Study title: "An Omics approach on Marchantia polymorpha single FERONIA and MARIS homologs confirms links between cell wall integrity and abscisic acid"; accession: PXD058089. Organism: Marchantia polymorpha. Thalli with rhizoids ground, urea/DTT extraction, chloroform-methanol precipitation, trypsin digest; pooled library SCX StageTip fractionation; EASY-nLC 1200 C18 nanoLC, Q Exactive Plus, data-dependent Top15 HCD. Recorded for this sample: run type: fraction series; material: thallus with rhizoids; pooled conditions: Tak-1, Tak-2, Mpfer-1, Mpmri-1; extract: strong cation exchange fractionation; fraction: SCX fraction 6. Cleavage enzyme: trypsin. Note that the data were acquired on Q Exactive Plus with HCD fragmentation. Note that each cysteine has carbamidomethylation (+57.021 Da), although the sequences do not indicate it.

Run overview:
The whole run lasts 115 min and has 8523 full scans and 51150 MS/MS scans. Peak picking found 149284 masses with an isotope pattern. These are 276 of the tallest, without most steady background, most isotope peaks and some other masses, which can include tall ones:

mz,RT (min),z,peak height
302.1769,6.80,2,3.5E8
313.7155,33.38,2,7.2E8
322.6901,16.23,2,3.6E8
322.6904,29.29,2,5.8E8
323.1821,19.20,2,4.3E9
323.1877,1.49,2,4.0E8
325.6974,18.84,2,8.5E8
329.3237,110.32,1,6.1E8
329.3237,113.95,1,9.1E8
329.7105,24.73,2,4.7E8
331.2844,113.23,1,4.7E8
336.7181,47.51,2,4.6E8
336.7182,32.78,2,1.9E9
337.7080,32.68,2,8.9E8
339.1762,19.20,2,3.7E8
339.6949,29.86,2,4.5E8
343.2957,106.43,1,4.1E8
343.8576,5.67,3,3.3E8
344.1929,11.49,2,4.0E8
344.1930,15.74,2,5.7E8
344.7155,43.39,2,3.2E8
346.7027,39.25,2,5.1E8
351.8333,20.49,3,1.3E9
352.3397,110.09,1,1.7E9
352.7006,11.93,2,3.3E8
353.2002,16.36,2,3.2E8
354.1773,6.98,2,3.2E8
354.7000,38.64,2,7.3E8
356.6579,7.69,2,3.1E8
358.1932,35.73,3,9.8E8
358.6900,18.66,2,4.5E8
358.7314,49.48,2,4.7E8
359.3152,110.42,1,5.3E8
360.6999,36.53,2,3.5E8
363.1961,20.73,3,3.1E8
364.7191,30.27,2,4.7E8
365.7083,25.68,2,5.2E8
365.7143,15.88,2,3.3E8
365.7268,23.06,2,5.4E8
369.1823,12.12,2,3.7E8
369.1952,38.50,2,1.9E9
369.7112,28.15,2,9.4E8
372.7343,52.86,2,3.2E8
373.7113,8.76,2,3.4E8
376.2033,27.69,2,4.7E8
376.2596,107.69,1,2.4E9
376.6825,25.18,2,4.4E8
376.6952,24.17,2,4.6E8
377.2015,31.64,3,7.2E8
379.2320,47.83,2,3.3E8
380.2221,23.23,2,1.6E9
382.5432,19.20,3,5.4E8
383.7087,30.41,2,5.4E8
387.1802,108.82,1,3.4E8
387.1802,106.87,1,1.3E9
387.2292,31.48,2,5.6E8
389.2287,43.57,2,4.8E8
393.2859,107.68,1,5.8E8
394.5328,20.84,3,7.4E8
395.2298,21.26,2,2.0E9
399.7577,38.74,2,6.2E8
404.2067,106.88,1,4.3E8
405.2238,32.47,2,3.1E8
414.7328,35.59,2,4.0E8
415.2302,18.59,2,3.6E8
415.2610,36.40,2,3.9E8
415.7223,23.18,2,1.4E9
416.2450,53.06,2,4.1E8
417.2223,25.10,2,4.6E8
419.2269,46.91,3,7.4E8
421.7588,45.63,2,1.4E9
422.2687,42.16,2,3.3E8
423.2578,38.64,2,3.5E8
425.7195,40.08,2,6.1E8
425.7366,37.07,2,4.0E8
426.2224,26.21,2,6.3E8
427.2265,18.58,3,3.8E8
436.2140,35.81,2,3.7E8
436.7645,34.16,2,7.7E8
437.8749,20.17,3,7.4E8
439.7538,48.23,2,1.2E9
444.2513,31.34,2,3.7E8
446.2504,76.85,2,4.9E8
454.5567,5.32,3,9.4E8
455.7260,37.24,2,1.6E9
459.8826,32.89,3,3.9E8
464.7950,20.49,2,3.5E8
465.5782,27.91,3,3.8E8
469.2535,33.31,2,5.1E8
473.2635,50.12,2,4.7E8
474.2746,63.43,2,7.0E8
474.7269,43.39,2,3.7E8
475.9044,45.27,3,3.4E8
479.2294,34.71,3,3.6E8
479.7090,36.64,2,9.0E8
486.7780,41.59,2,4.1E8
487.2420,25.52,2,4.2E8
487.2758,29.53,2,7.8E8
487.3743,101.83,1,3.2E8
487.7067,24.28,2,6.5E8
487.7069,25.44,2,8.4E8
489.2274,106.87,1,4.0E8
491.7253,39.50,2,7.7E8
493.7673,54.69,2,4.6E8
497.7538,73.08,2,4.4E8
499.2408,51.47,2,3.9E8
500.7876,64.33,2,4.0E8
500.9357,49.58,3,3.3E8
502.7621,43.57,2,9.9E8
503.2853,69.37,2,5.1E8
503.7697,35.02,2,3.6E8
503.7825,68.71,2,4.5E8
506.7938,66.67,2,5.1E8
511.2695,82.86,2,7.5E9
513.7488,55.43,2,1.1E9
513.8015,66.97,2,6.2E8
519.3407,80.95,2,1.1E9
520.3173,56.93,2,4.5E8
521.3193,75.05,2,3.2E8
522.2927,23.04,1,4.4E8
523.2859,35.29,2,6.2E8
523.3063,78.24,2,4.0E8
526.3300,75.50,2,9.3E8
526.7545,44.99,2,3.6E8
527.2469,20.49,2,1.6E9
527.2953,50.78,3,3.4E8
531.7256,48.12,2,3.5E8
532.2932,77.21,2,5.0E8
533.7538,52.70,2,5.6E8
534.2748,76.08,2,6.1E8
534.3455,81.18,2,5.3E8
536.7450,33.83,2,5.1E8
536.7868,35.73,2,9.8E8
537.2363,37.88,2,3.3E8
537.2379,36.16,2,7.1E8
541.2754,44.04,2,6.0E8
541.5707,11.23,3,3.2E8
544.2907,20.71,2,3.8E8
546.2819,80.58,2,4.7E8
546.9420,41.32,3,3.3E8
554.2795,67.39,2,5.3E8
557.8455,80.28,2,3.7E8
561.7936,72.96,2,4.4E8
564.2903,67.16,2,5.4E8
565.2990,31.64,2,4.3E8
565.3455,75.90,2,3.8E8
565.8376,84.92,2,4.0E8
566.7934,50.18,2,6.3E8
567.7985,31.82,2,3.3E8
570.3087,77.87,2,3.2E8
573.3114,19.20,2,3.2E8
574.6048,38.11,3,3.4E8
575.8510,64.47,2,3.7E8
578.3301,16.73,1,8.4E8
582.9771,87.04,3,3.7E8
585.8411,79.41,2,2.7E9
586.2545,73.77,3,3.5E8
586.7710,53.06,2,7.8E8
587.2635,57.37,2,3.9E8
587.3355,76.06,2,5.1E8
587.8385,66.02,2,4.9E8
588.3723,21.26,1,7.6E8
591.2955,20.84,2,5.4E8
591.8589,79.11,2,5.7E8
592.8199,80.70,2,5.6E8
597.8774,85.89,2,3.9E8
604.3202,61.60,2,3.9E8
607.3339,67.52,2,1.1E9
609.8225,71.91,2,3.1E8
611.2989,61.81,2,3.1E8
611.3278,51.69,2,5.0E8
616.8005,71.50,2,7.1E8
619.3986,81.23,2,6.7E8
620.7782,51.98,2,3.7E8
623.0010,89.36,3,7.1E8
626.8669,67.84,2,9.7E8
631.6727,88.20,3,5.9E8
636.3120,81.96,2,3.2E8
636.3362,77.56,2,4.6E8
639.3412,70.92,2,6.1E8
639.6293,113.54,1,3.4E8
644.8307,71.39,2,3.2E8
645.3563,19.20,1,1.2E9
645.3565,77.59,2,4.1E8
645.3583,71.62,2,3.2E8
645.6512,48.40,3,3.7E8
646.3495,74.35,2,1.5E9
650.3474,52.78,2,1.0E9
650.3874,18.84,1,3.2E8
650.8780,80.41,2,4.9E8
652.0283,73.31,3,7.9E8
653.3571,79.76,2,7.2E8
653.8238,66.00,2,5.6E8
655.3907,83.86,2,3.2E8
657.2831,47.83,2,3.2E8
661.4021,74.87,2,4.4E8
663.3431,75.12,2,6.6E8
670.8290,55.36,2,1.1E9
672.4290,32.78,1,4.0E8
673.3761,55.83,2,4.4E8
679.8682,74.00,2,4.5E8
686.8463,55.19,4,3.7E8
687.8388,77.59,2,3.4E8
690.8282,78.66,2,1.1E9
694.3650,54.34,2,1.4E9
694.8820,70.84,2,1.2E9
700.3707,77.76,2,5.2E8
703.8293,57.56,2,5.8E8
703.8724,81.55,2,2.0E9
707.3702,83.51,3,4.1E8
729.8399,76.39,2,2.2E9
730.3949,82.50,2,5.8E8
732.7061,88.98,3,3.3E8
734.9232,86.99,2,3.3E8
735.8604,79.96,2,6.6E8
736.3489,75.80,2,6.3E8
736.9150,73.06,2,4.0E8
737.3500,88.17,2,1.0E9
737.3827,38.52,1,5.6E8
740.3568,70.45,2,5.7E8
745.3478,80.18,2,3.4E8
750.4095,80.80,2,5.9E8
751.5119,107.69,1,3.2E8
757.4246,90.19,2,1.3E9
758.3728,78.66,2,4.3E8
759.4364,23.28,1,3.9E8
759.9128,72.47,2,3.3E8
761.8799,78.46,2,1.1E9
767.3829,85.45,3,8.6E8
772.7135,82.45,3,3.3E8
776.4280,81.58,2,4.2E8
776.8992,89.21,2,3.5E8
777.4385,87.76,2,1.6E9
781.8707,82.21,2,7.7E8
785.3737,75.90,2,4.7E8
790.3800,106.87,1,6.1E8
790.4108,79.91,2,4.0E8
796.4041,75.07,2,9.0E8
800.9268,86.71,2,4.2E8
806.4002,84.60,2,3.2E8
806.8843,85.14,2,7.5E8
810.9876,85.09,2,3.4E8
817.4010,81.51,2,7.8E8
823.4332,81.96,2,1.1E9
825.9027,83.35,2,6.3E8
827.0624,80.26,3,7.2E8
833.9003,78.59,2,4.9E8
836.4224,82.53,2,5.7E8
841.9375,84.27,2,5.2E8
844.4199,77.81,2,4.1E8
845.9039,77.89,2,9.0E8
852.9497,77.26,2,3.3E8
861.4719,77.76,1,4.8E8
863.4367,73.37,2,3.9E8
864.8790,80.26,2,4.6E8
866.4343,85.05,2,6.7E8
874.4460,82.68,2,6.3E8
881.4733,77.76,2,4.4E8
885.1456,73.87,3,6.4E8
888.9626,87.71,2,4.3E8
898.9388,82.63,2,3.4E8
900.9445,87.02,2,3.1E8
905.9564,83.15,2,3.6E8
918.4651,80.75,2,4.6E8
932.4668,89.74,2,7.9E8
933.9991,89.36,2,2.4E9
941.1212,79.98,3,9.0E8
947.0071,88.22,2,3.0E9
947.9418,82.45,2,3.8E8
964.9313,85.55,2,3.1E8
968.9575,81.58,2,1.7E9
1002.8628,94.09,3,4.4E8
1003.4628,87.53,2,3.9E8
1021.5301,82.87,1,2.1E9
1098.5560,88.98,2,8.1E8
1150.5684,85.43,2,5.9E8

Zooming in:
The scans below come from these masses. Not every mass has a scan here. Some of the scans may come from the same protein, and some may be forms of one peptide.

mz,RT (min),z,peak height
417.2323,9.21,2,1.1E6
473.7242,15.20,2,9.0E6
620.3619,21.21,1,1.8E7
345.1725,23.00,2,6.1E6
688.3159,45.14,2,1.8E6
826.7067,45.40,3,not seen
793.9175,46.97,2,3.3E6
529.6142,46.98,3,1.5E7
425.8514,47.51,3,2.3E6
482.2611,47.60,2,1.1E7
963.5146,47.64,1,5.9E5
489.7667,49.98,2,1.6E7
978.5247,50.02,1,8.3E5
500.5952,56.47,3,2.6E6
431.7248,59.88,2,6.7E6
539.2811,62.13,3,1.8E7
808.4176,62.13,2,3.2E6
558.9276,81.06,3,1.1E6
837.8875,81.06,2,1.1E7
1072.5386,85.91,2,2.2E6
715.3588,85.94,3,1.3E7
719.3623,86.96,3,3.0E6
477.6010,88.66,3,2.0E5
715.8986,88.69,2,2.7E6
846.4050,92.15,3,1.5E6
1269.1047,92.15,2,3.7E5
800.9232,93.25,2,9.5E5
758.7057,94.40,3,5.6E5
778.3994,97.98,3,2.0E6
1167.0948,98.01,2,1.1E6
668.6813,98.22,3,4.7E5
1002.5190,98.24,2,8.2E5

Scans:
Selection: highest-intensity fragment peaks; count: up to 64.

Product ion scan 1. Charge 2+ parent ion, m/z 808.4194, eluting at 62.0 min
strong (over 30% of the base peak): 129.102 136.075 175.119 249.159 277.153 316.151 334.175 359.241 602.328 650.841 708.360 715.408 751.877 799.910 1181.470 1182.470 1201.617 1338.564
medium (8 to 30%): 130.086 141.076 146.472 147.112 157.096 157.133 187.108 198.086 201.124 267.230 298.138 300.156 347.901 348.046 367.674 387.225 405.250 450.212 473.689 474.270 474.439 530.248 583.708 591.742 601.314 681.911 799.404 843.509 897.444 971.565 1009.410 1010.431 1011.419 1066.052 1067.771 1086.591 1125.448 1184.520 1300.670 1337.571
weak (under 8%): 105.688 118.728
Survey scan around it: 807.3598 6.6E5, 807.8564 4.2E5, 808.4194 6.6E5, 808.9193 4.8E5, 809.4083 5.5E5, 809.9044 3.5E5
Fragment matches:
ion	m/z
y1+	175.119
b2+	201.124
b3-H2O+	298.138
int DAL	300.156
b3+	316.151
y3+	359.241
y4+	474.270
b5+	530.248
y10++	601.314
y5+	602.328
y11++	650.841
y12++	708.360
y6+	715.408
y13++	751.877
prec-H2O++	799.404
prec-NH3++	799.910
y7+	843.509
y8+	971.565
y9+	1086.591
y10+	1201.617
y11+	1300.670
Putative peptide: LSDVDDQKLQDALR - 0.99
From: Uncharacterized protein (AXG93_3083s1080, A0A176VTV2)

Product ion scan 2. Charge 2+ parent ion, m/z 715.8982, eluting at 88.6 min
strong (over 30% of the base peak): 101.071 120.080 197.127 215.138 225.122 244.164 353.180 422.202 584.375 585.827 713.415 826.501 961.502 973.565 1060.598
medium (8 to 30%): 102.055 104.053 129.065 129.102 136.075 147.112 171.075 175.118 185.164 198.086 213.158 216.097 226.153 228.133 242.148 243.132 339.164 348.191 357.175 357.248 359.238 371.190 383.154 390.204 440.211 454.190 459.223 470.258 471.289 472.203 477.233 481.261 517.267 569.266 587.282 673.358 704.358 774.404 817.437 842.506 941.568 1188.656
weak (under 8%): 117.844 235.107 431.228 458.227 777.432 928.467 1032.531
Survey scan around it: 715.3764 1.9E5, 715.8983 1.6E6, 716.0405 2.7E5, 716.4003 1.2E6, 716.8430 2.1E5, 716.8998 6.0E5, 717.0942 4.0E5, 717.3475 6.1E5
Fragment matches:
ion	m/z
immonium Q	101.071
a1+	102.055
immonium F	120.080
y1-H2O+	129.102
y1+	147.112
int QS-H2O	198.086
a2+	215.138
int QS	216.097
b2-H2O+	225.122
y2-H2O+	226.153
int LN	228.133
int SF	235.107
int LQ	242.148
b2+	243.132
y2+	244.164
int ELN-H2O	339.164
int SFL	348.191
b3-H2O+	353.180
int ELN	357.175
y3+	357.248
b3+	371.190
b4-H2O+	440.211
b4+	458.227
int LELN	470.258
y4+	471.289
int SFLE	477.233
y5+	584.375
y10-H2O++	585.827
b5-H2O+	587.282
y6+	713.415
y7+	826.501
y8+	973.565
y9+	1060.598
y10+	1188.656
Putative peptide: ELQSFLELNLPK - 0.99
From: Nucleolar protein 56 (AXG93_2415s1090, A0A176VUP9)

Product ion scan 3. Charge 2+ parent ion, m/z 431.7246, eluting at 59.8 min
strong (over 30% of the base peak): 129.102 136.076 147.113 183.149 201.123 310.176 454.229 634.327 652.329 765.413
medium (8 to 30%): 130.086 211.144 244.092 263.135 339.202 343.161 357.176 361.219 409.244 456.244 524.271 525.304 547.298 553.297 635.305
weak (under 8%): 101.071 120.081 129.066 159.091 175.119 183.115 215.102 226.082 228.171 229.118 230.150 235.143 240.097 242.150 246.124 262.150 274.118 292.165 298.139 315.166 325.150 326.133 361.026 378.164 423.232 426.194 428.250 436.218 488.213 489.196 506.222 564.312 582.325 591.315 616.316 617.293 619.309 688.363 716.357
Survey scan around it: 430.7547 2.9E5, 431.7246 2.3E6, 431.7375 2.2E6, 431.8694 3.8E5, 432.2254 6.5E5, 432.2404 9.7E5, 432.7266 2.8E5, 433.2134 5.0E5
Fragment matches:
ion	m/z
immonium W	159.091
y1+	175.119
a2+	201.123
b2+	229.118
y2+	262.150
b3-H2O+	298.139
y3+	361.219
y4+	547.298
y5-H2O+	616.316
y5+	634.327
Putative peptide: DLSWVSR - 0.98
From: Uncharacterized protein (AXG93_3083s1080, A0A176VTV2)

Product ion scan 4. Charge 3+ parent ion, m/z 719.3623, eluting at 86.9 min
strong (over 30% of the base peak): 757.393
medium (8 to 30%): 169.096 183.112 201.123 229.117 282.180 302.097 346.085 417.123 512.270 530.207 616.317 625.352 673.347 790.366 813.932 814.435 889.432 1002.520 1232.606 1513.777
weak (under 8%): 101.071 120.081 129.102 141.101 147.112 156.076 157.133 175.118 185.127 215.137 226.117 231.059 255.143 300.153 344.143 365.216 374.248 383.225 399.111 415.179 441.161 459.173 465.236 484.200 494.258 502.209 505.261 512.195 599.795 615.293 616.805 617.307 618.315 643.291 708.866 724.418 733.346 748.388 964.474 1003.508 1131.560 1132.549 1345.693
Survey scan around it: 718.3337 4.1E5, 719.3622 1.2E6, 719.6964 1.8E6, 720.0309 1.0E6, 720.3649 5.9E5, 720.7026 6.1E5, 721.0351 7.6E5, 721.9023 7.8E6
Fragment matches:
ion	m/z
int PA-CO	141.101
int AI-CO	157.133
int PA	169.096
y1+	175.118
int AI	185.127
a2+	201.123
int LT	215.137
b2+	229.117
int DD	231.059
int AIP	282.180
int DAI	300.153
int DDA	302.097
b3+	344.143
int DDD	346.085
y3+	374.248
int PALT	383.225
int DDAI	415.179
int DDDA	417.123
b4-H2O+	441.161
b4+	459.173
a5+	502.209
b5-H2O+	512.195
int PALTE	512.270
b5+	530.207
a6+	615.293
y11++	616.805
y11++ iso1	617.307
y5+	618.315
int PALTEI	625.352
b6+	643.291
y12++	673.347
y13++	708.866
y6+	733.346
y14-H2O++	748.388
y14++	757.393
y7+	790.366
y15++	813.932
y15++ iso1	814.435
y8+	889.432
y18++	964.474
y9+	1002.520
y10+	1131.560
y11+	1232.606
y12+	1345.693
y14+	1513.777
Putative peptide: LDDDAIPALTEIVGDEDKAR - 0.99
From: Nucleolar protein 56 (AXG93_2415s1090, A0A176VUP9)

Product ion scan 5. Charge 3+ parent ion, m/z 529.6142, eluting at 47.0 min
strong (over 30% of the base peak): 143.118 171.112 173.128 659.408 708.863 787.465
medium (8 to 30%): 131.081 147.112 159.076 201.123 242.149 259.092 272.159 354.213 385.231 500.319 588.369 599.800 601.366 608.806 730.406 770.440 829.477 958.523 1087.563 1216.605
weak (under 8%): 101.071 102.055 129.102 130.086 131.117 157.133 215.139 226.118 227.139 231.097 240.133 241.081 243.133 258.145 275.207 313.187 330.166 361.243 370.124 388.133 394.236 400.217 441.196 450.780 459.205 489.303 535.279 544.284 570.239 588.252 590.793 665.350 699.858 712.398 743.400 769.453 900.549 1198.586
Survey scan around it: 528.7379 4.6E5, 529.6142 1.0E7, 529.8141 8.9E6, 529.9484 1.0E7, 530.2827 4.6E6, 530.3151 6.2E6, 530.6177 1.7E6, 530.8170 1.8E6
Fragment matches:
ion	m/z
immonium Q	101.071
immonium E	102.055
y1-H2O+	129.102
y1-NH3+	130.086
a2+	143.118
y1+	147.112
b2+	171.112
int SI-CO	173.128
int SI	201.123
int IE-CO	215.139
int PQ	226.118
int ET	231.097
b3-H2O+	240.133
int EE-H2O	241.081
y4-NH3++	242.149
int IE	243.133
b3+	258.145
int EE	259.092
y2+	275.207
int SIE	330.166
int PQK	354.213
int EEE-H2O	370.124
int EEE	388.133
int SIEE	459.205
y4+	500.319
y9-H2O++	535.279
y9++	544.284
y10-H2O++	599.800
y5+	601.366
y10++	608.806
y11++	665.350
y12-H2O++	699.858
y12++	708.863
y6-H2O+	712.398
y6+	730.406
y7+	829.477
y8+	958.523
y9+	1087.563
y10-H2O+	1198.586
y10+	1216.605
Putative peptide: AVSIEEEVETPQKK - 0.99
From: Nucleolar protein 56 (AXG93_2415s1090, A0A176VUP9)
Probable second peptide in the scan: SAIQAVQTIK (2+), giving b2+ 159.076, b3+ 272.159, y3+ 361.243, b4+ 400.217, y4+ 489.303, y5+ 588.369, y6+ 659.408, y7+ 787.465, y8+ 900.549

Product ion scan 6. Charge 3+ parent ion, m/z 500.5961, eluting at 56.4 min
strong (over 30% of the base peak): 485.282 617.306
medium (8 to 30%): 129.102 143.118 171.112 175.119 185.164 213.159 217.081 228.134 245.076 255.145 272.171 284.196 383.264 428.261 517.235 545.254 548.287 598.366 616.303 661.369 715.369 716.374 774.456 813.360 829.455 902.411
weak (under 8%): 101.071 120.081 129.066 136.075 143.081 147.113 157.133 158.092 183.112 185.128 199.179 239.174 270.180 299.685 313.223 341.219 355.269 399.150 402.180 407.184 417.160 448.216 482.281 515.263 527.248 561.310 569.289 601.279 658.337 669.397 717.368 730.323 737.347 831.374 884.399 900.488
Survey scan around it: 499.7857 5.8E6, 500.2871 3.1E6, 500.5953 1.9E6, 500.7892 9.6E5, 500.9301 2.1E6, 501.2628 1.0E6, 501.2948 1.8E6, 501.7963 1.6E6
Fragment matches:
ion	m/z
y1-NH3+	158.092
y1+	175.119
a2+	217.081
int LGG	228.134
b2+	245.076
y2-NH3+	255.145
y2+	272.171
y6++	299.685
b7-H2O++	407.184
int DETA	417.160
y4+	428.261
y5+	485.282
y6+	598.366
b5+	601.279
y7+	669.397
b6+	730.323
b7-H2O+	813.360
b7+	831.374
b8-H2O+	884.399
b8+	902.411
Putative peptide: DELKDETALGGVPR - 0.99
From: Core Histone H2A/H2B/H3 domain-containing protein (Mp_1g04550, A0AAF6ALH4)

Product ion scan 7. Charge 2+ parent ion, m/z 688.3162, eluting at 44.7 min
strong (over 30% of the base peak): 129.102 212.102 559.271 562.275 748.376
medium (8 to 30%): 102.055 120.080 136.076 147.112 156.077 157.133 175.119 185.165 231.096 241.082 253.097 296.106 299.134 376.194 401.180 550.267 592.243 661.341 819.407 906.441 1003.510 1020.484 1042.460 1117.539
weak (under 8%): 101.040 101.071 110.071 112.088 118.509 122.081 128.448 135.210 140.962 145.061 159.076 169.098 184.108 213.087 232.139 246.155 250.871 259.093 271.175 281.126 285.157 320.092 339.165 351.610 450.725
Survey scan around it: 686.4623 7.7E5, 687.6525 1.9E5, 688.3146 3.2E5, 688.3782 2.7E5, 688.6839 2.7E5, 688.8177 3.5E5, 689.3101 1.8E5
Fragment matches:
ion	m/z
a1+	102.055
immonium R-NH3	112.088
int SA	159.076
y1+	175.119
int PN-CO	184.108
int PN	212.102
a2+	231.096
b2-H2O+	241.082
b2+	259.093
int PNS-H2O	281.126
int PNS	299.134
y3+	376.194
y10-H2O++	550.267
y10++	559.271
y4+	562.275
y5+	661.341
y6+	748.376
y7+	819.407
y8+	906.441
y9+	1020.484
y10+	1117.539
Putative peptide: EEPNSASVWSNR - 0.99
From: Uncharacterized protein (AXG93_3083s1080, A0A176VTV2)

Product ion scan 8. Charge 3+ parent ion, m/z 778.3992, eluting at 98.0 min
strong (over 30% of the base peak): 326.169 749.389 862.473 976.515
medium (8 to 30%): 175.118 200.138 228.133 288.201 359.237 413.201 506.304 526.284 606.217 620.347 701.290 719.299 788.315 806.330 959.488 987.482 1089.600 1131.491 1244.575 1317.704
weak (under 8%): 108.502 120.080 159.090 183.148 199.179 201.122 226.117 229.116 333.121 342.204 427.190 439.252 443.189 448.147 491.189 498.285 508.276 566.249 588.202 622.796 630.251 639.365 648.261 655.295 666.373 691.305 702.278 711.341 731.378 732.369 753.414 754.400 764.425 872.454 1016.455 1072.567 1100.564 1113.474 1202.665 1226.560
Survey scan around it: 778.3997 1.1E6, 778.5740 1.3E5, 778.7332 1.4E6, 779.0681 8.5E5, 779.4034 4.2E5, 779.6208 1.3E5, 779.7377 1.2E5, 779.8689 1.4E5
Fragment matches:
ion	m/z
immonium F	120.080
y1+	175.118
int IN-CO	200.138
int IS	201.122
int IN	228.133
int DI	229.116
y2+	288.201
int PID	326.169
int M[Oxidation]GQ	333.121
y3+	359.237
int DISP	413.201
b5-CH4SO+	427.190
int PIDL	439.252
int M[Oxidation]GQD	448.147
b5+	491.189
y4+	506.304
b6-H2O+	588.202
b6+	606.217
y5+	620.347
int PIDLIN	666.373
a7+	691.305
b7-H2O+	701.290
b7-NH3+	702.278
b7+	719.299
y6-H2O+	731.378
y6-NH3+	732.369
y6+	749.389
y13++	764.425
b8-H2O+	788.315
b8+	806.330
y7+	862.473
y8-NH3+	959.488
y8+	976.515
b10+	1016.455
y9-NH3+	1072.567
y9+	1089.600
b11-H2O+	1113.474
b11+	1131.491
b12-H2O+	1226.560
b12+	1244.575
y11+	1317.704
Putative peptide: ASM[Oxidation]GQDISPIDLINIENFALR - 0.99
From: Nucleolar protein 56 (AXG93_2415s1090, A0A176VUP9)

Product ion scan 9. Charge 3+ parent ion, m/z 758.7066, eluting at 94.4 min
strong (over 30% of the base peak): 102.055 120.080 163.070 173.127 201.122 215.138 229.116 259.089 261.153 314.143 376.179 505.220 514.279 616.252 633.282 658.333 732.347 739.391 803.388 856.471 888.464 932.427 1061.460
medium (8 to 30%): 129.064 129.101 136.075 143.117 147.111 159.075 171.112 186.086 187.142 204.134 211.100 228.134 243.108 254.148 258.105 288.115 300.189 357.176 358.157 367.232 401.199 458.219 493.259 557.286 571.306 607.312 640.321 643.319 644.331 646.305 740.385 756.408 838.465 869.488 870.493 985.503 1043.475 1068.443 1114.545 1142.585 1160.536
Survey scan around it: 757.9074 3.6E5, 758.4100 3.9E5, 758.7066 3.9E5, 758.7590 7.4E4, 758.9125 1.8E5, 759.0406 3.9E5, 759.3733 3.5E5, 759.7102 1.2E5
Fragment matches:
ion	m/z
immonium E	102.055
y1-H2O+	129.101
int AV-CO	143.117
y1+	147.111
int AV	171.112
a2+	173.127
b2+	201.122
y2+	204.134
int VQ	228.134
int EV	229.116
int QE	258.105
int EE	259.089
y3+	261.153
b3+	300.189
int QEV	357.176
int VEE	358.157
y4+	376.179
int VTQE	458.219
y5+	505.220
y6-NH3+	616.252
y6+	633.282
b6-H2O+	640.321
b6+	658.333
y7+	732.347
b7-H2O+	739.391
b7-NH3+	740.385
y8+	803.388
b8-H2O+	838.465
b8+	856.471
y9+	932.427
b9+	985.503
y10+	1061.460
b10+	1114.545
y11+	1160.536
Putative peptide: TVVTQEVVEEVEEAVQEN[Deamidated]GGK - 0.99
From: Nucleolar protein 56 (AXG93_2415s1090, A0A176VUP9)

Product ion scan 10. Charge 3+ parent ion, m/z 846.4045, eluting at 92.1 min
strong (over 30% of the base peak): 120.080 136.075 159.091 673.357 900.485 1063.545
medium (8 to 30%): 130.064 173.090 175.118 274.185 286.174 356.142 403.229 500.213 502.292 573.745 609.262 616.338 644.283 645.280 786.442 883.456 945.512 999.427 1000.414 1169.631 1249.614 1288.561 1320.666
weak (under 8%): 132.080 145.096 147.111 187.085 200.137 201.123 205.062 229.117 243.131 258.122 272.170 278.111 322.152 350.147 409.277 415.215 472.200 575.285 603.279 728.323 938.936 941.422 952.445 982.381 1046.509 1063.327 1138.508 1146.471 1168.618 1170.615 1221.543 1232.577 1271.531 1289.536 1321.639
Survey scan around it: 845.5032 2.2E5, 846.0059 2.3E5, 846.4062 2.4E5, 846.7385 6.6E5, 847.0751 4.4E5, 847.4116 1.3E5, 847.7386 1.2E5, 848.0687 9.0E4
Fragment matches:
ion	m/z
immonium F	120.080
immonium Y	136.075
a2+	145.096
immonium W	159.091
b2+	173.090
y1+	175.118
int VE-CO	201.123
int VE	229.117
int IE	243.131
int AW	258.122
y2+	274.185
int YN	278.111
b3+	286.174
int WY-CO	322.152
int WY	350.147
int PEE	356.142
y3+	403.229
b4+	415.215
int IEND	472.200
y4+	502.292
y5+	616.338
b6+	644.283
int PEEFAA	645.280
y6+	673.357
y7+	786.442
y8-NH3+	883.456
y8+	900.485
y16-NH3++	938.936
b9-NH3+	982.381
b9+	999.427
y9-NH3+	1046.509
y9+	1063.545
y10+	1249.614
b12-NH3+	1271.531
b12+	1288.561
y11+	1320.666
Putative peptide: TAIENDPEEFAAWYNLGNVEVR - 0.99
From: Uncharacterized protein (AXG93_3083s1080, A0A176VTV2)

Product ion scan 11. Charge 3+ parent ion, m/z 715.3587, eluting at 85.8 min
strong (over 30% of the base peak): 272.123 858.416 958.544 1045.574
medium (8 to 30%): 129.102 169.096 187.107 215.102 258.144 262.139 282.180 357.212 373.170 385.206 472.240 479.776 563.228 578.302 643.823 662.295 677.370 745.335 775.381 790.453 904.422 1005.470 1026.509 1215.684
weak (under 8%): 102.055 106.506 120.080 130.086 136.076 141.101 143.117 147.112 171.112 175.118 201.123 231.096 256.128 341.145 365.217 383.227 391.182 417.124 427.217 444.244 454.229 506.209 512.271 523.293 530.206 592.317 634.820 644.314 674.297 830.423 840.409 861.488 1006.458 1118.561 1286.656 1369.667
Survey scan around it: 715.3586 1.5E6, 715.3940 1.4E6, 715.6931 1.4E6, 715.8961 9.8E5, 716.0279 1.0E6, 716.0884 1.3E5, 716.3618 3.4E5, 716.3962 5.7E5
Fragment matches:
ion	m/z
immonium E	102.055
y1-H2O+	129.102
y1-NH3+	130.086
y1+	147.112
y2+	262.139
int VGD	272.123
int AIP	282.180
int KLD	357.212
b7++	373.170
int PALT	383.227
int IVGD	385.206
y3+	391.182
int DDDA	417.124
b4-NH3+	427.217
b4+	444.244
int KLDD	472.240
y4+	506.209
int PALTE	512.271
y5+	563.228
y12-H2O++	634.820
y12++	643.823
y6+	662.295
b6+	674.297
b7+	745.335
y7+	775.381
a8+	830.423
b8-H2O+	840.409
b8+	858.416
y8+	904.422
y9+	1005.470
b10+	1026.509
y10+	1118.561
y12+	1286.656
b13+	1369.667
Putative peptide: SKLDDDAIPALTEIVGDEDK - 0.99
From: Nucleolar protein 56 (AXG93_2415s1090, A0A176VUP9)

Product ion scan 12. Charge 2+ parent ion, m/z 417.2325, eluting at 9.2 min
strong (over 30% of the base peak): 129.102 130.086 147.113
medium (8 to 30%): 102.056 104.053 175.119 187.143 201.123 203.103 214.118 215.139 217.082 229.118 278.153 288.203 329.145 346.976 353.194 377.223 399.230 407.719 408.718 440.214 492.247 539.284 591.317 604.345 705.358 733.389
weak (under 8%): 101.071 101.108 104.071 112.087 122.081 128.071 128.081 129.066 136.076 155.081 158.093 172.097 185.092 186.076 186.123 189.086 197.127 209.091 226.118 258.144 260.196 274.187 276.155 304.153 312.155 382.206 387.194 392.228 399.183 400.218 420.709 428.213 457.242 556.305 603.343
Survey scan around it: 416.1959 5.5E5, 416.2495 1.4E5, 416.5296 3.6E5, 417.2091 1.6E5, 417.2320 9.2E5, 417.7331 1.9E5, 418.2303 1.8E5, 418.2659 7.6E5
Fragment matches:
ion	m/z
a1+	101.108
immonium M	104.053
y1-H2O+	129.102
y1-NH3+	130.086
y1+	147.113
b2-NH3+	226.118
y2+	278.153
int NVD	329.145
y3+	377.223
prec-NH3++	408.718
int NVDV	428.213
b4-NH3+	440.214
b4+	457.242
y4+	492.247
b5-NH3+	539.284
b5+	556.305
y5+	591.317
y6+	705.358
Putative peptide: KNVDVMK - 0.99
From: Nucleolar protein 56 (AXG93_2415s1090, A0A176VUP9)

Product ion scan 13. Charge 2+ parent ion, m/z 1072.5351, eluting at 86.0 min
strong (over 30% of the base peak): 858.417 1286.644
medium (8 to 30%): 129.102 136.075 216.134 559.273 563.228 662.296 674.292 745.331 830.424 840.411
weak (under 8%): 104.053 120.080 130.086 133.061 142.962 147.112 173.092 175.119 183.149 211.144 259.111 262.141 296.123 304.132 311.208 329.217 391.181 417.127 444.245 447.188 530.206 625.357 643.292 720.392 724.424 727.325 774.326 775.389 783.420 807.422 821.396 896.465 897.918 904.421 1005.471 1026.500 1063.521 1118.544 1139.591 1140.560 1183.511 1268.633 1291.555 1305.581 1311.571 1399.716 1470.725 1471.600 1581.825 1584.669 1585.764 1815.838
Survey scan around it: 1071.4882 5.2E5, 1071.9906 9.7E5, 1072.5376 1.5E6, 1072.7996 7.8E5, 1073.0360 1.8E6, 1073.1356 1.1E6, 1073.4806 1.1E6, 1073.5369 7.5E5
The same neutral mass as scan 11, in a different charge state and at about the same time. The peaks in common include scan 11's y3+, y5+, y6+, y7+, y8+, y9+, y10+ and y12+.
Fragment matches:
ion	m/z
y1-H2O+	129.102
y1-NH3+	130.086
y1+	147.112
int IP-CO	183.149
int IP	211.144
b2+	216.134
y2+	262.141
b3-H2O+	311.208
b3+	329.217
y3+	391.181
int DDDA	417.127
b4+	444.245
b5+	559.273
y5+	563.228
int PALTEI	625.357
y6+	662.296
b6+	674.292
b7-H2O+	727.325
b7+	745.331
y7+	775.389
a8+	830.424
b8-H2O+	840.411
b8+	858.417
y8+	904.421
y9+	1005.471
b10+	1026.500
prec-H2O++	1063.521
y10+	1118.544
b11+	1139.591
y12-H2O+	1268.633
y12+	1286.644
y13+	1399.716
b15+	1581.825
y17+	1815.838
Putative peptide: SKLDDDAIPALTEIVGDEDK - 0.99
From: Nucleolar protein 56 (AXG93_2415s1090, A0A176VUP9)

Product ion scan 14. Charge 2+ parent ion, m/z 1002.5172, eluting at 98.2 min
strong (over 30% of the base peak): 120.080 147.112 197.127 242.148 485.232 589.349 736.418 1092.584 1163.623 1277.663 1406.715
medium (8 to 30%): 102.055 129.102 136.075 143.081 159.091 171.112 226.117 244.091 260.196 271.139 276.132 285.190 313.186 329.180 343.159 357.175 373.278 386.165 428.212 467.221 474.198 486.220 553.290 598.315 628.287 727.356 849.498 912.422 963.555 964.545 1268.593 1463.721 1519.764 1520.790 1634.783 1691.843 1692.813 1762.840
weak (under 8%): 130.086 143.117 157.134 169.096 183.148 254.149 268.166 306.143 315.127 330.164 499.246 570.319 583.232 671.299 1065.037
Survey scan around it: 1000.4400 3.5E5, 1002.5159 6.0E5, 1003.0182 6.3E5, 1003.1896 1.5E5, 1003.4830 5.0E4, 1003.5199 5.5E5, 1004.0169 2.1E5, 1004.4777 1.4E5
Fragment matches:
ion	m/z
immonium E	102.055
immonium F	120.080
y1-H2O+	129.102
y1-NH3+	130.086
b2+	143.081
int AV-CO	143.117
y1+	147.112
int AV	171.112
b3+	242.148
int EN	244.091
y2+	260.196
a4+	285.190
b4+	313.186
int ENA	315.127
int SEL	330.164
int VAGD	343.159
int LEN	357.175
y3+	373.278
int LENA	428.212
b6-H2O+	467.221
b6+	485.232
a7+	570.319
y5+	589.349
b7+	598.315
b8+	727.356
y6+	736.418
y7+	849.498
y8+	963.555
y9+	1092.584
y10+	1163.623
b13+	1268.593
y11+	1277.663
y12+	1406.715
y15+	1691.843
Putative peptide: AAVAGDLENAENLFSELIK - 0.99
From: Uncharacterized protein (AXG93_3083s1080, A0A176VTV2)

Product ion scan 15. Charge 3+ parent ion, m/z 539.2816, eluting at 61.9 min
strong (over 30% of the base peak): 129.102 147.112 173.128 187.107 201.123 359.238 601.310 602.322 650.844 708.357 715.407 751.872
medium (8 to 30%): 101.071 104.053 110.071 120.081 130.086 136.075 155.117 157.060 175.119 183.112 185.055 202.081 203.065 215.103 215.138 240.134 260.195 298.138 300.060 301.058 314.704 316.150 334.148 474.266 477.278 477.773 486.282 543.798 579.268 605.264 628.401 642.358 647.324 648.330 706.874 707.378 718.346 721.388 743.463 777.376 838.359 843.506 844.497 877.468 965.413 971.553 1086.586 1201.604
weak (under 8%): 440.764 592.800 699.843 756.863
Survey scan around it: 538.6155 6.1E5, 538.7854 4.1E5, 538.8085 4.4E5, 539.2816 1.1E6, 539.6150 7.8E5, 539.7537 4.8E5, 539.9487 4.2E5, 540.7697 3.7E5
The same neutral mass as scan 1, at another charge and at about the same time. Shared peaks include that scan's y7+, y8+, y9+, y10+, y10++, y11++, y12++ and y13++.
Fragment matches:
ion	m/z
immonium Q	101.071
a2+	173.128
y1+	175.119
b2-H2O+	183.112
int SD-H2O	185.055
int DV-CO	187.107
b2+	201.123
int SD	203.065
int DV	215.103
b3-H2O+	298.138
b3+	316.150
y3+	359.238
y4+	474.266
y8-H2O++	477.278
y8-NH3++	477.773
y8++	486.282
y9++	543.798
y10-NH3++	592.800
y10++	601.310
y5+	602.322
y11++	650.844
y12-NH3++	699.843
y12++	708.357
y6+	715.407
y13++	751.872
y7+	843.506
y8+	971.553
y9+	1086.586
y10+	1201.604
Putative peptide: LSDVDDQKLQDALR - 0.99
From: Uncharacterized protein (AXG93_3083s1080, A0A176VTV2)

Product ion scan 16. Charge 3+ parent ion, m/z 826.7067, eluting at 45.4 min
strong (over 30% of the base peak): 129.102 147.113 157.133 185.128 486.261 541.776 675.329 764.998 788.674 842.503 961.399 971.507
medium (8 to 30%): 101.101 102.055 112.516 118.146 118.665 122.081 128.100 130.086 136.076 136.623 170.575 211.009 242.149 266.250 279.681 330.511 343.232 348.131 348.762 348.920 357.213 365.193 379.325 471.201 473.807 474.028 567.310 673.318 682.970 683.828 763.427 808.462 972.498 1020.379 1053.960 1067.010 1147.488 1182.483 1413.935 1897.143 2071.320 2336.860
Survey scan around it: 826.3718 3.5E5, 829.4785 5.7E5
Fragment matches:
ion	m/z
immonium E	102.055
y1-H2O+	129.102
y1-NH3+	130.086
y1+	147.113
a2+	157.133
b2+	185.128
b3+	242.149
y9++	486.261
y10-H2O++	541.776
y6+	675.329
y21+++	764.998
y22+++	788.674
y17++	961.399
y9+	971.507
y19++	1053.960
Putative peptide: IAGEGKTDDMDEDEPAKLENGDK with an M+1 precursor - 0.90
From: Nucleolar protein 56 (AXG93_2415s1090, A0A176VUP9)

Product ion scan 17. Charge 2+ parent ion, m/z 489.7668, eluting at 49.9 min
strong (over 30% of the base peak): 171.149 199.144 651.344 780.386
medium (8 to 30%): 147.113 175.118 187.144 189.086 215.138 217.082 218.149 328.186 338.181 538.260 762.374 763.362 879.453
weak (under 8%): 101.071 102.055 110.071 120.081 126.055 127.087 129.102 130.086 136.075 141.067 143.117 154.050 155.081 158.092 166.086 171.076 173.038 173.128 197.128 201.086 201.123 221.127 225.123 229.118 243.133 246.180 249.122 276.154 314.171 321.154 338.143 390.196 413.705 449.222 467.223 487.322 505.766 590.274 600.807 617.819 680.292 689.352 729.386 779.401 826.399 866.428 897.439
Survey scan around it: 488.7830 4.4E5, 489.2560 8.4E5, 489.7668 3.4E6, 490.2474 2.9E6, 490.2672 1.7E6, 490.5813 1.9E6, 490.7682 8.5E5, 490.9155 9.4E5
Fragment matches:
ion	m/z
immonium E	102.055
immonium Y	136.075
y1-NH3+	158.092
a2+	171.149
y1+	175.118
b2+	199.144
int AE	201.086
int VE-CO	201.123
int EL-CO	215.138
int EL-H2O	225.123
int VE	229.118
int EL	243.133
int ELA	314.171
y2-NH3+	321.154
b3+	328.186
y2+	338.181
y3+	467.223
y4+	538.260
y5+	651.344
y6-H2O+	762.374
y6-NH3+	763.362
y6+	780.386
y7+	879.453
Putative peptide: VVELAEYR - 0.99
From: Nucleolar protein 56 (AXG93_2415s1090, A0A176VUP9)
Probable second peptide in the scan: SEELIAHVAEGDAK (3+), giving y1+ 147.113, b2+ 217.082, y2+ 218.149, y4+ 390.196, y6+ 590.274, y8+ 826.399, y9+ 897.439

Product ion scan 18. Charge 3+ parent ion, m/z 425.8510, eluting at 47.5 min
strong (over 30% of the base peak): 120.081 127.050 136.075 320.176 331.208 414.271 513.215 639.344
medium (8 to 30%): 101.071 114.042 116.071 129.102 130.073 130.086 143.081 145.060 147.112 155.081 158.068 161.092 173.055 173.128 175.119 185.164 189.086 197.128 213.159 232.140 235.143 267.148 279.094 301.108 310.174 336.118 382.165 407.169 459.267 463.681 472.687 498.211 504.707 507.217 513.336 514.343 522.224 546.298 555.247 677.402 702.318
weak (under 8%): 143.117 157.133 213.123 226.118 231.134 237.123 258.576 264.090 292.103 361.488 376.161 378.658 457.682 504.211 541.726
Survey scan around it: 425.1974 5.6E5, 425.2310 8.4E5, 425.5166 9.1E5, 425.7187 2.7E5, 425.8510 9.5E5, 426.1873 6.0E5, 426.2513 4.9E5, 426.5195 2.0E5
Fragment matches: nothing assigned
Putative peptide: unknown

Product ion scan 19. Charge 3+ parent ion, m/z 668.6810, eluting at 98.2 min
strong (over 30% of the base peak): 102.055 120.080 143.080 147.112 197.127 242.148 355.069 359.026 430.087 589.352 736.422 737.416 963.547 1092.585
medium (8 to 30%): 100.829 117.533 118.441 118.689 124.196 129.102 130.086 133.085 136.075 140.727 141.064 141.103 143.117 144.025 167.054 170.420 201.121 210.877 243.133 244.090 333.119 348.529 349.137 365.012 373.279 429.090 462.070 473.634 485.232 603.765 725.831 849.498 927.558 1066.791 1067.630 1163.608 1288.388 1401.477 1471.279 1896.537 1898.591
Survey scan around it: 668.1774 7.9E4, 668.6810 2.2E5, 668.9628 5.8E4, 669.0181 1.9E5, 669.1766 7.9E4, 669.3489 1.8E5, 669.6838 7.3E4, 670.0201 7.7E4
Same neutral mass as scan 14, in a different charge state and at about the same time. The peaks in common include scan 14's y1+, y3+, y5+, y6+, y7+, y8+, y9+ and y10+.
Fragment matches:
ion	m/z
immonium E	102.055
immonium F	120.080
y1-H2O+	129.102
y1-NH3+	130.086
b2+	143.080
y1+	147.112
b3+	242.148
int AGD	244.090
y3+	373.279
b6+	485.232
y5+	589.352
y6+	736.422
y7+	849.498
y8+	963.547
y9+	1092.585
y10+	1163.608
Putative peptide: AAVAGDLENAENLFSELIK - 0.99
From: Uncharacterized protein (AXG93_3083s1080, A0A176VTV2)

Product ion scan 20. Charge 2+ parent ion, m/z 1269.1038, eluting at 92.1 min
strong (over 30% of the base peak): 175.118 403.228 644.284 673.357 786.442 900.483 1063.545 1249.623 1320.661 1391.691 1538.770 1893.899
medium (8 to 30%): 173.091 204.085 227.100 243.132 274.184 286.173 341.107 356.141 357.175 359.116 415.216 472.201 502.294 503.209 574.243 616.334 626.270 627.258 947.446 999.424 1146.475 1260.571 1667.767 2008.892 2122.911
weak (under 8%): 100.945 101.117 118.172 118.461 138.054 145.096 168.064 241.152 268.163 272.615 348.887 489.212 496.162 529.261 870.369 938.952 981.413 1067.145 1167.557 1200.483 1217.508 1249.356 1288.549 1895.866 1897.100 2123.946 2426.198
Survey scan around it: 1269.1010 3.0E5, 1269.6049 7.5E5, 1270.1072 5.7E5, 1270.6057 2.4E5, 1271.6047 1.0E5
The same neutral mass as scan 10, at another charge and at about the same time. Shared peaks include scan 10's y4+, y5+, y6+, y7+, y8+, y9+, y10+ and y11+.
Fragment matches:
ion	m/z
a2+	145.096
b2+	173.091
y1+	175.118
int PE	227.100
int IE	243.132
b3-H2O+	268.163
y2+	274.184
b3+	286.173
int END-H2O	341.107
int PEE	356.141
int IEN	357.175
int END	359.116
y3+	403.228
b4+	415.216
int IEND	472.201
y4+	502.294
int PEEF	503.209
b5+	529.261
int PEEFA	574.243
y5+	616.334
b6-H2O+	626.270
b6-NH3+	627.258
b6+	644.284
y6+	673.357
y7+	786.442
b8+	870.369
y8+	900.483
y16-NH3++	938.952
y16++	947.446
b9-H2O+	981.413
b9+	999.424
y9+	1063.545
b10+	1146.475
b11-NH3+	1200.483
b11+	1217.508
y10+	1249.623
prec-NH3++	1260.571
b12+	1288.549
y11+	1320.661
y12+	1391.691
y13+	1538.770
y16+	1893.899
Putative peptide: TAIENDPEEFAAWYNLGNVEVR - 0.99
From: Uncharacterized protein (AXG93_3083s1080, A0A176VTV2)

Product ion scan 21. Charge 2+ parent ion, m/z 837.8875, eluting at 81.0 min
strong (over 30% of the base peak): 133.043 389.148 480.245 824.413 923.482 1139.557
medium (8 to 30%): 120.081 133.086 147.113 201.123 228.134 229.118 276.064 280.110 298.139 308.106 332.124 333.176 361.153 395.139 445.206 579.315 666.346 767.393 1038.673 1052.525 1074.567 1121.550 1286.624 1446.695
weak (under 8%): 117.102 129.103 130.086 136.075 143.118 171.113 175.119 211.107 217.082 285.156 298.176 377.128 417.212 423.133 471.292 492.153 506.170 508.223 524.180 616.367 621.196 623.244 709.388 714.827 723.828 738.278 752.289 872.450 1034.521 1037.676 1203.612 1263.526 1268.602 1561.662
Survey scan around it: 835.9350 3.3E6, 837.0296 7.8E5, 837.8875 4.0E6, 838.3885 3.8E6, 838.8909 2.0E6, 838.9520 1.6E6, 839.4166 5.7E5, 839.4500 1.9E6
Fragment matches:
ion	m/z
immonium F	120.081
y1-H2O+	129.103
y1-NH3+	130.086
immonium C(cam)	133.043
y1+	147.113
a2+	201.123
b2-H2O+	211.107
int SE	217.082
b2+	229.118
int DC	276.064
int CF-CO	280.110
int CF	308.106
y3+	333.176
a3+	361.153
int CFS-H2O	377.128
b3+	389.148
int CFS	395.139
int DCF	423.133
y4+	480.245
int CFSE	524.180
y5+	579.315
b5+	623.244
y6+	666.346
y13-H2O++	714.827
y13++	723.828
b6+	752.289
y7+	767.393
y8+	824.413
y9+	923.482
y10-H2O+	1034.521
y10+	1052.525
y11-H2O+	1121.550
y11+	1139.557
y12-H2O+	1268.602
y12+	1286.624
Putative peptide: IDCFSEVGTSVFGEK - 0.99
From: Nucleolar protein 56 (AXG93_2415s1090, A0A176VUP9)
Probable second peptide in the scan: VQGWETEDLGEIAVK (2+), giving b2+ 228.134, b3+ 285.156, y6+ 616.367, y10+ 1074.567, y11+ 1203.612

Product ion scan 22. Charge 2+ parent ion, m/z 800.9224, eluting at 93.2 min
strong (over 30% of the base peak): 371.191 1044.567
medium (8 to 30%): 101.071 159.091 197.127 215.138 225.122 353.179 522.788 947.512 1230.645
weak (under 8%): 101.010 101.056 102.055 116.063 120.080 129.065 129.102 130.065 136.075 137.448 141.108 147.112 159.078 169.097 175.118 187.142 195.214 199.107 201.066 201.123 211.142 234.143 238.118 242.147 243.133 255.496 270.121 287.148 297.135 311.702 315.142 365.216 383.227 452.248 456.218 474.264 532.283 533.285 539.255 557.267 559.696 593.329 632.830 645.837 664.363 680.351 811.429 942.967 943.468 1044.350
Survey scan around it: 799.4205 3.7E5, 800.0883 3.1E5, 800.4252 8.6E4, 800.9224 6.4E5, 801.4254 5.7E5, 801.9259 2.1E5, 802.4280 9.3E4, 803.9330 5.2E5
Fragment matches:
ion	m/z
immonium Q	101.071
a1+	102.055
immonium F	120.080
y1-H2O+	129.102
y1+	147.112
immonium W	159.091
int PA	169.097
a2+	215.138
b2-H2O+	225.122
y2+	234.143
int LQ	242.147
b2+	243.133
int QW-CO	287.148
int QW	315.142
b3-H2O+	353.179
int PPAV	365.216
b3+	371.191
y4+	452.248
y9++	474.264
y10++	522.788
b4-H2O+	539.255
b4+	557.267
int PPAVVE	593.329
y6+	680.351
y9+	947.512
y10+	1044.567
y11+	1230.645
Putative peptide: ELQWPPAVVEAFSK - 0.99
From: Uncharacterized protein (AXG93_3083s1080, A0A176VTV2)

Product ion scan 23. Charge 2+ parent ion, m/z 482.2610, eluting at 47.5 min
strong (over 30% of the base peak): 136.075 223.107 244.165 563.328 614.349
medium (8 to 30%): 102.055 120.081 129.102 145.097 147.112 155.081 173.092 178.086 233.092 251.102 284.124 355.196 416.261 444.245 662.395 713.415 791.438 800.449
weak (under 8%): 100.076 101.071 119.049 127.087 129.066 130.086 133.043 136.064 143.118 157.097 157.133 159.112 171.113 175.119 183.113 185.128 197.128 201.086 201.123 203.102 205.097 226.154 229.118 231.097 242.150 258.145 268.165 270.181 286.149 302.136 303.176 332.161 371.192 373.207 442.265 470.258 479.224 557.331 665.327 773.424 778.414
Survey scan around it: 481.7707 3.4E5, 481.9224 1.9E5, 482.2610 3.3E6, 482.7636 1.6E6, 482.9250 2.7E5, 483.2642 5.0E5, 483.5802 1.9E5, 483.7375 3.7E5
Fragment matches:
ion	m/z
immonium E	102.055
y1-H2O+	129.102
y1-NH3+	130.086
immonium Y	136.075
int GL-CO	143.118
y1+	147.112
int VG	157.097
int LA-CO	157.133
int GL	171.113
int AE-CO	173.092
int LA	185.128
int AE	201.086
a2+	223.107
y2-H2O+	226.154
b2-H2O+	233.092
int GLA	242.150
y2+	244.165
b2+	251.102
int VGL	270.181
b3-H2O+	332.161
y3-H2O+	355.196
int GLAE	371.192
y3+	373.207
y4+	444.245
y5+	557.331
y6+	614.349
y7+	713.415
y8+	800.449
Putative peptide: YSVGLAEPK - 0.99
From: Nucleolar protein 56 (AXG93_2415s1090, A0A176VUP9)

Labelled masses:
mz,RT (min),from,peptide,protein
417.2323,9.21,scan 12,KNVDVMK,Nucleolar protein 56 (A0A176VUP9)
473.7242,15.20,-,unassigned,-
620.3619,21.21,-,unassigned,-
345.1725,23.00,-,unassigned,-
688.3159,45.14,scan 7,EEPNSASVWSNR,Uncharacterized protein (A0A176VTV2)
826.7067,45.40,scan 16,IAGEGKTDDMDEDEPAKLENGDK with an M+1 precursor,Nucleolar protein 56 (A0A176VUP9)
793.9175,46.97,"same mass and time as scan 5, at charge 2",AVSIEEEVETPQKK,Nucleolar protein 56 (A0A176VUP9)
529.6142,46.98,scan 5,AVSIEEEVETPQKK,Nucleolar protein 56 (A0A176VUP9)
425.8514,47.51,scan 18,unassigned,-
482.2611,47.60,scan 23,YSVGLAEPK,Nucleolar protein 56 (A0A176VUP9)
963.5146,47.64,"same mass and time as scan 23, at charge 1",YSVGLAEPK,Nucleolar protein 56 (A0A176VUP9)
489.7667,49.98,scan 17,VVELAEYR,Nucleolar protein 56 (A0A176VUP9)
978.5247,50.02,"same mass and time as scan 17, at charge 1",VVELAEYR,Nucleolar protein 56 (A0A176VUP9)
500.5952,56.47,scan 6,DELKDETALGGVPR,Core Histone H2A/H2B/H3 domain-containing protein (A0AAF6ALH4)
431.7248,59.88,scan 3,DLSWVSR,Uncharacterized protein (A0A176VTV2)
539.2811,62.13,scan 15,LSDVDDQKLQDALR,Uncharacterized protein (A0A176VTV2)
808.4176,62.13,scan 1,LSDVDDQKLQDALR,Uncharacterized protein (A0A176VTV2)
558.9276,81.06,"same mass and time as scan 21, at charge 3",IDCFSEVGTSVFGEK,Nucleolar protein 56 (A0A176VUP9)
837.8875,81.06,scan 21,IDCFSEVGTSVFGEK,Nucleolar protein 56 (A0A176VUP9)
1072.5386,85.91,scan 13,SKLDDDAIPALTEIVGDEDK,Nucleolar protein 56 (A0A176VUP9)
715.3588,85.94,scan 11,SKLDDDAIPALTEIVGDEDK,Nucleolar protein 56 (A0A176VUP9)
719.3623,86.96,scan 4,LDDDAIPALTEIVGDEDKAR,Nucleolar protein 56 (A0A176VUP9)
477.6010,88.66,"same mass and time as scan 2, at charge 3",ELQSFLELNLPK,Nucleolar protein 56 (A0A176VUP9)
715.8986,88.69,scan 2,ELQSFLELNLPK,Nucleolar protein 56 (A0A176VUP9)
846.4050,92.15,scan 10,TAIENDPEEFAAWYNLGNVEVR,Uncharacterized protein (A0A176VTV2)
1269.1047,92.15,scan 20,TAIENDPEEFAAWYNLGNVEVR,Uncharacterized protein (A0A176VTV2)
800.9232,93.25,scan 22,ELQWPPAVVEAFSK,Uncharacterized protein (A0A176VTV2)
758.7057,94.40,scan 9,TVVTQEVVEEVEEAVQEN[Deamidated]GGK,Nucleolar protein 56 (A0A176VUP9)
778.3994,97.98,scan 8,ASM[Oxidation]GQDISPIDLINIENFALR,Nucleolar protein 56 (A0A176VUP9)
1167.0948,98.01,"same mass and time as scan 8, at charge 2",ASM[Oxidation]GQDISPIDLINIENFALR,Nucleolar protein 56 (A0A176VUP9)
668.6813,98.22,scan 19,AAVAGDLENAENLFSELIK,Uncharacterized protein (A0A176VTV2)
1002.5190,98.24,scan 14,AAVAGDLENAENLFSELIK,Uncharacterized protein (A0A176VTV2)

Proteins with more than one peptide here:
- Scans 1, 3, 7, 10, 14, 15, 19, 20 and 22: 6 peptides of Uncharacterized protein (AXG93_3083s1080, A0A176VTV2). These scans cover residues 169-213, 266-287 and 378-398 of its 405 residues.
- Scans 2, 4, 5, 8, 9, 11, 12, 13, 16, 17, 21 and 23: 11 peptides of Nucleolar protein 56 (AXG93_2415s1090, A0A176VUP9). These scans cover residues 118-129, 138-146, 268-289, 297-325, 429-443, 463-469, 474-496, 561-581 and 595-608 of its 618 residues.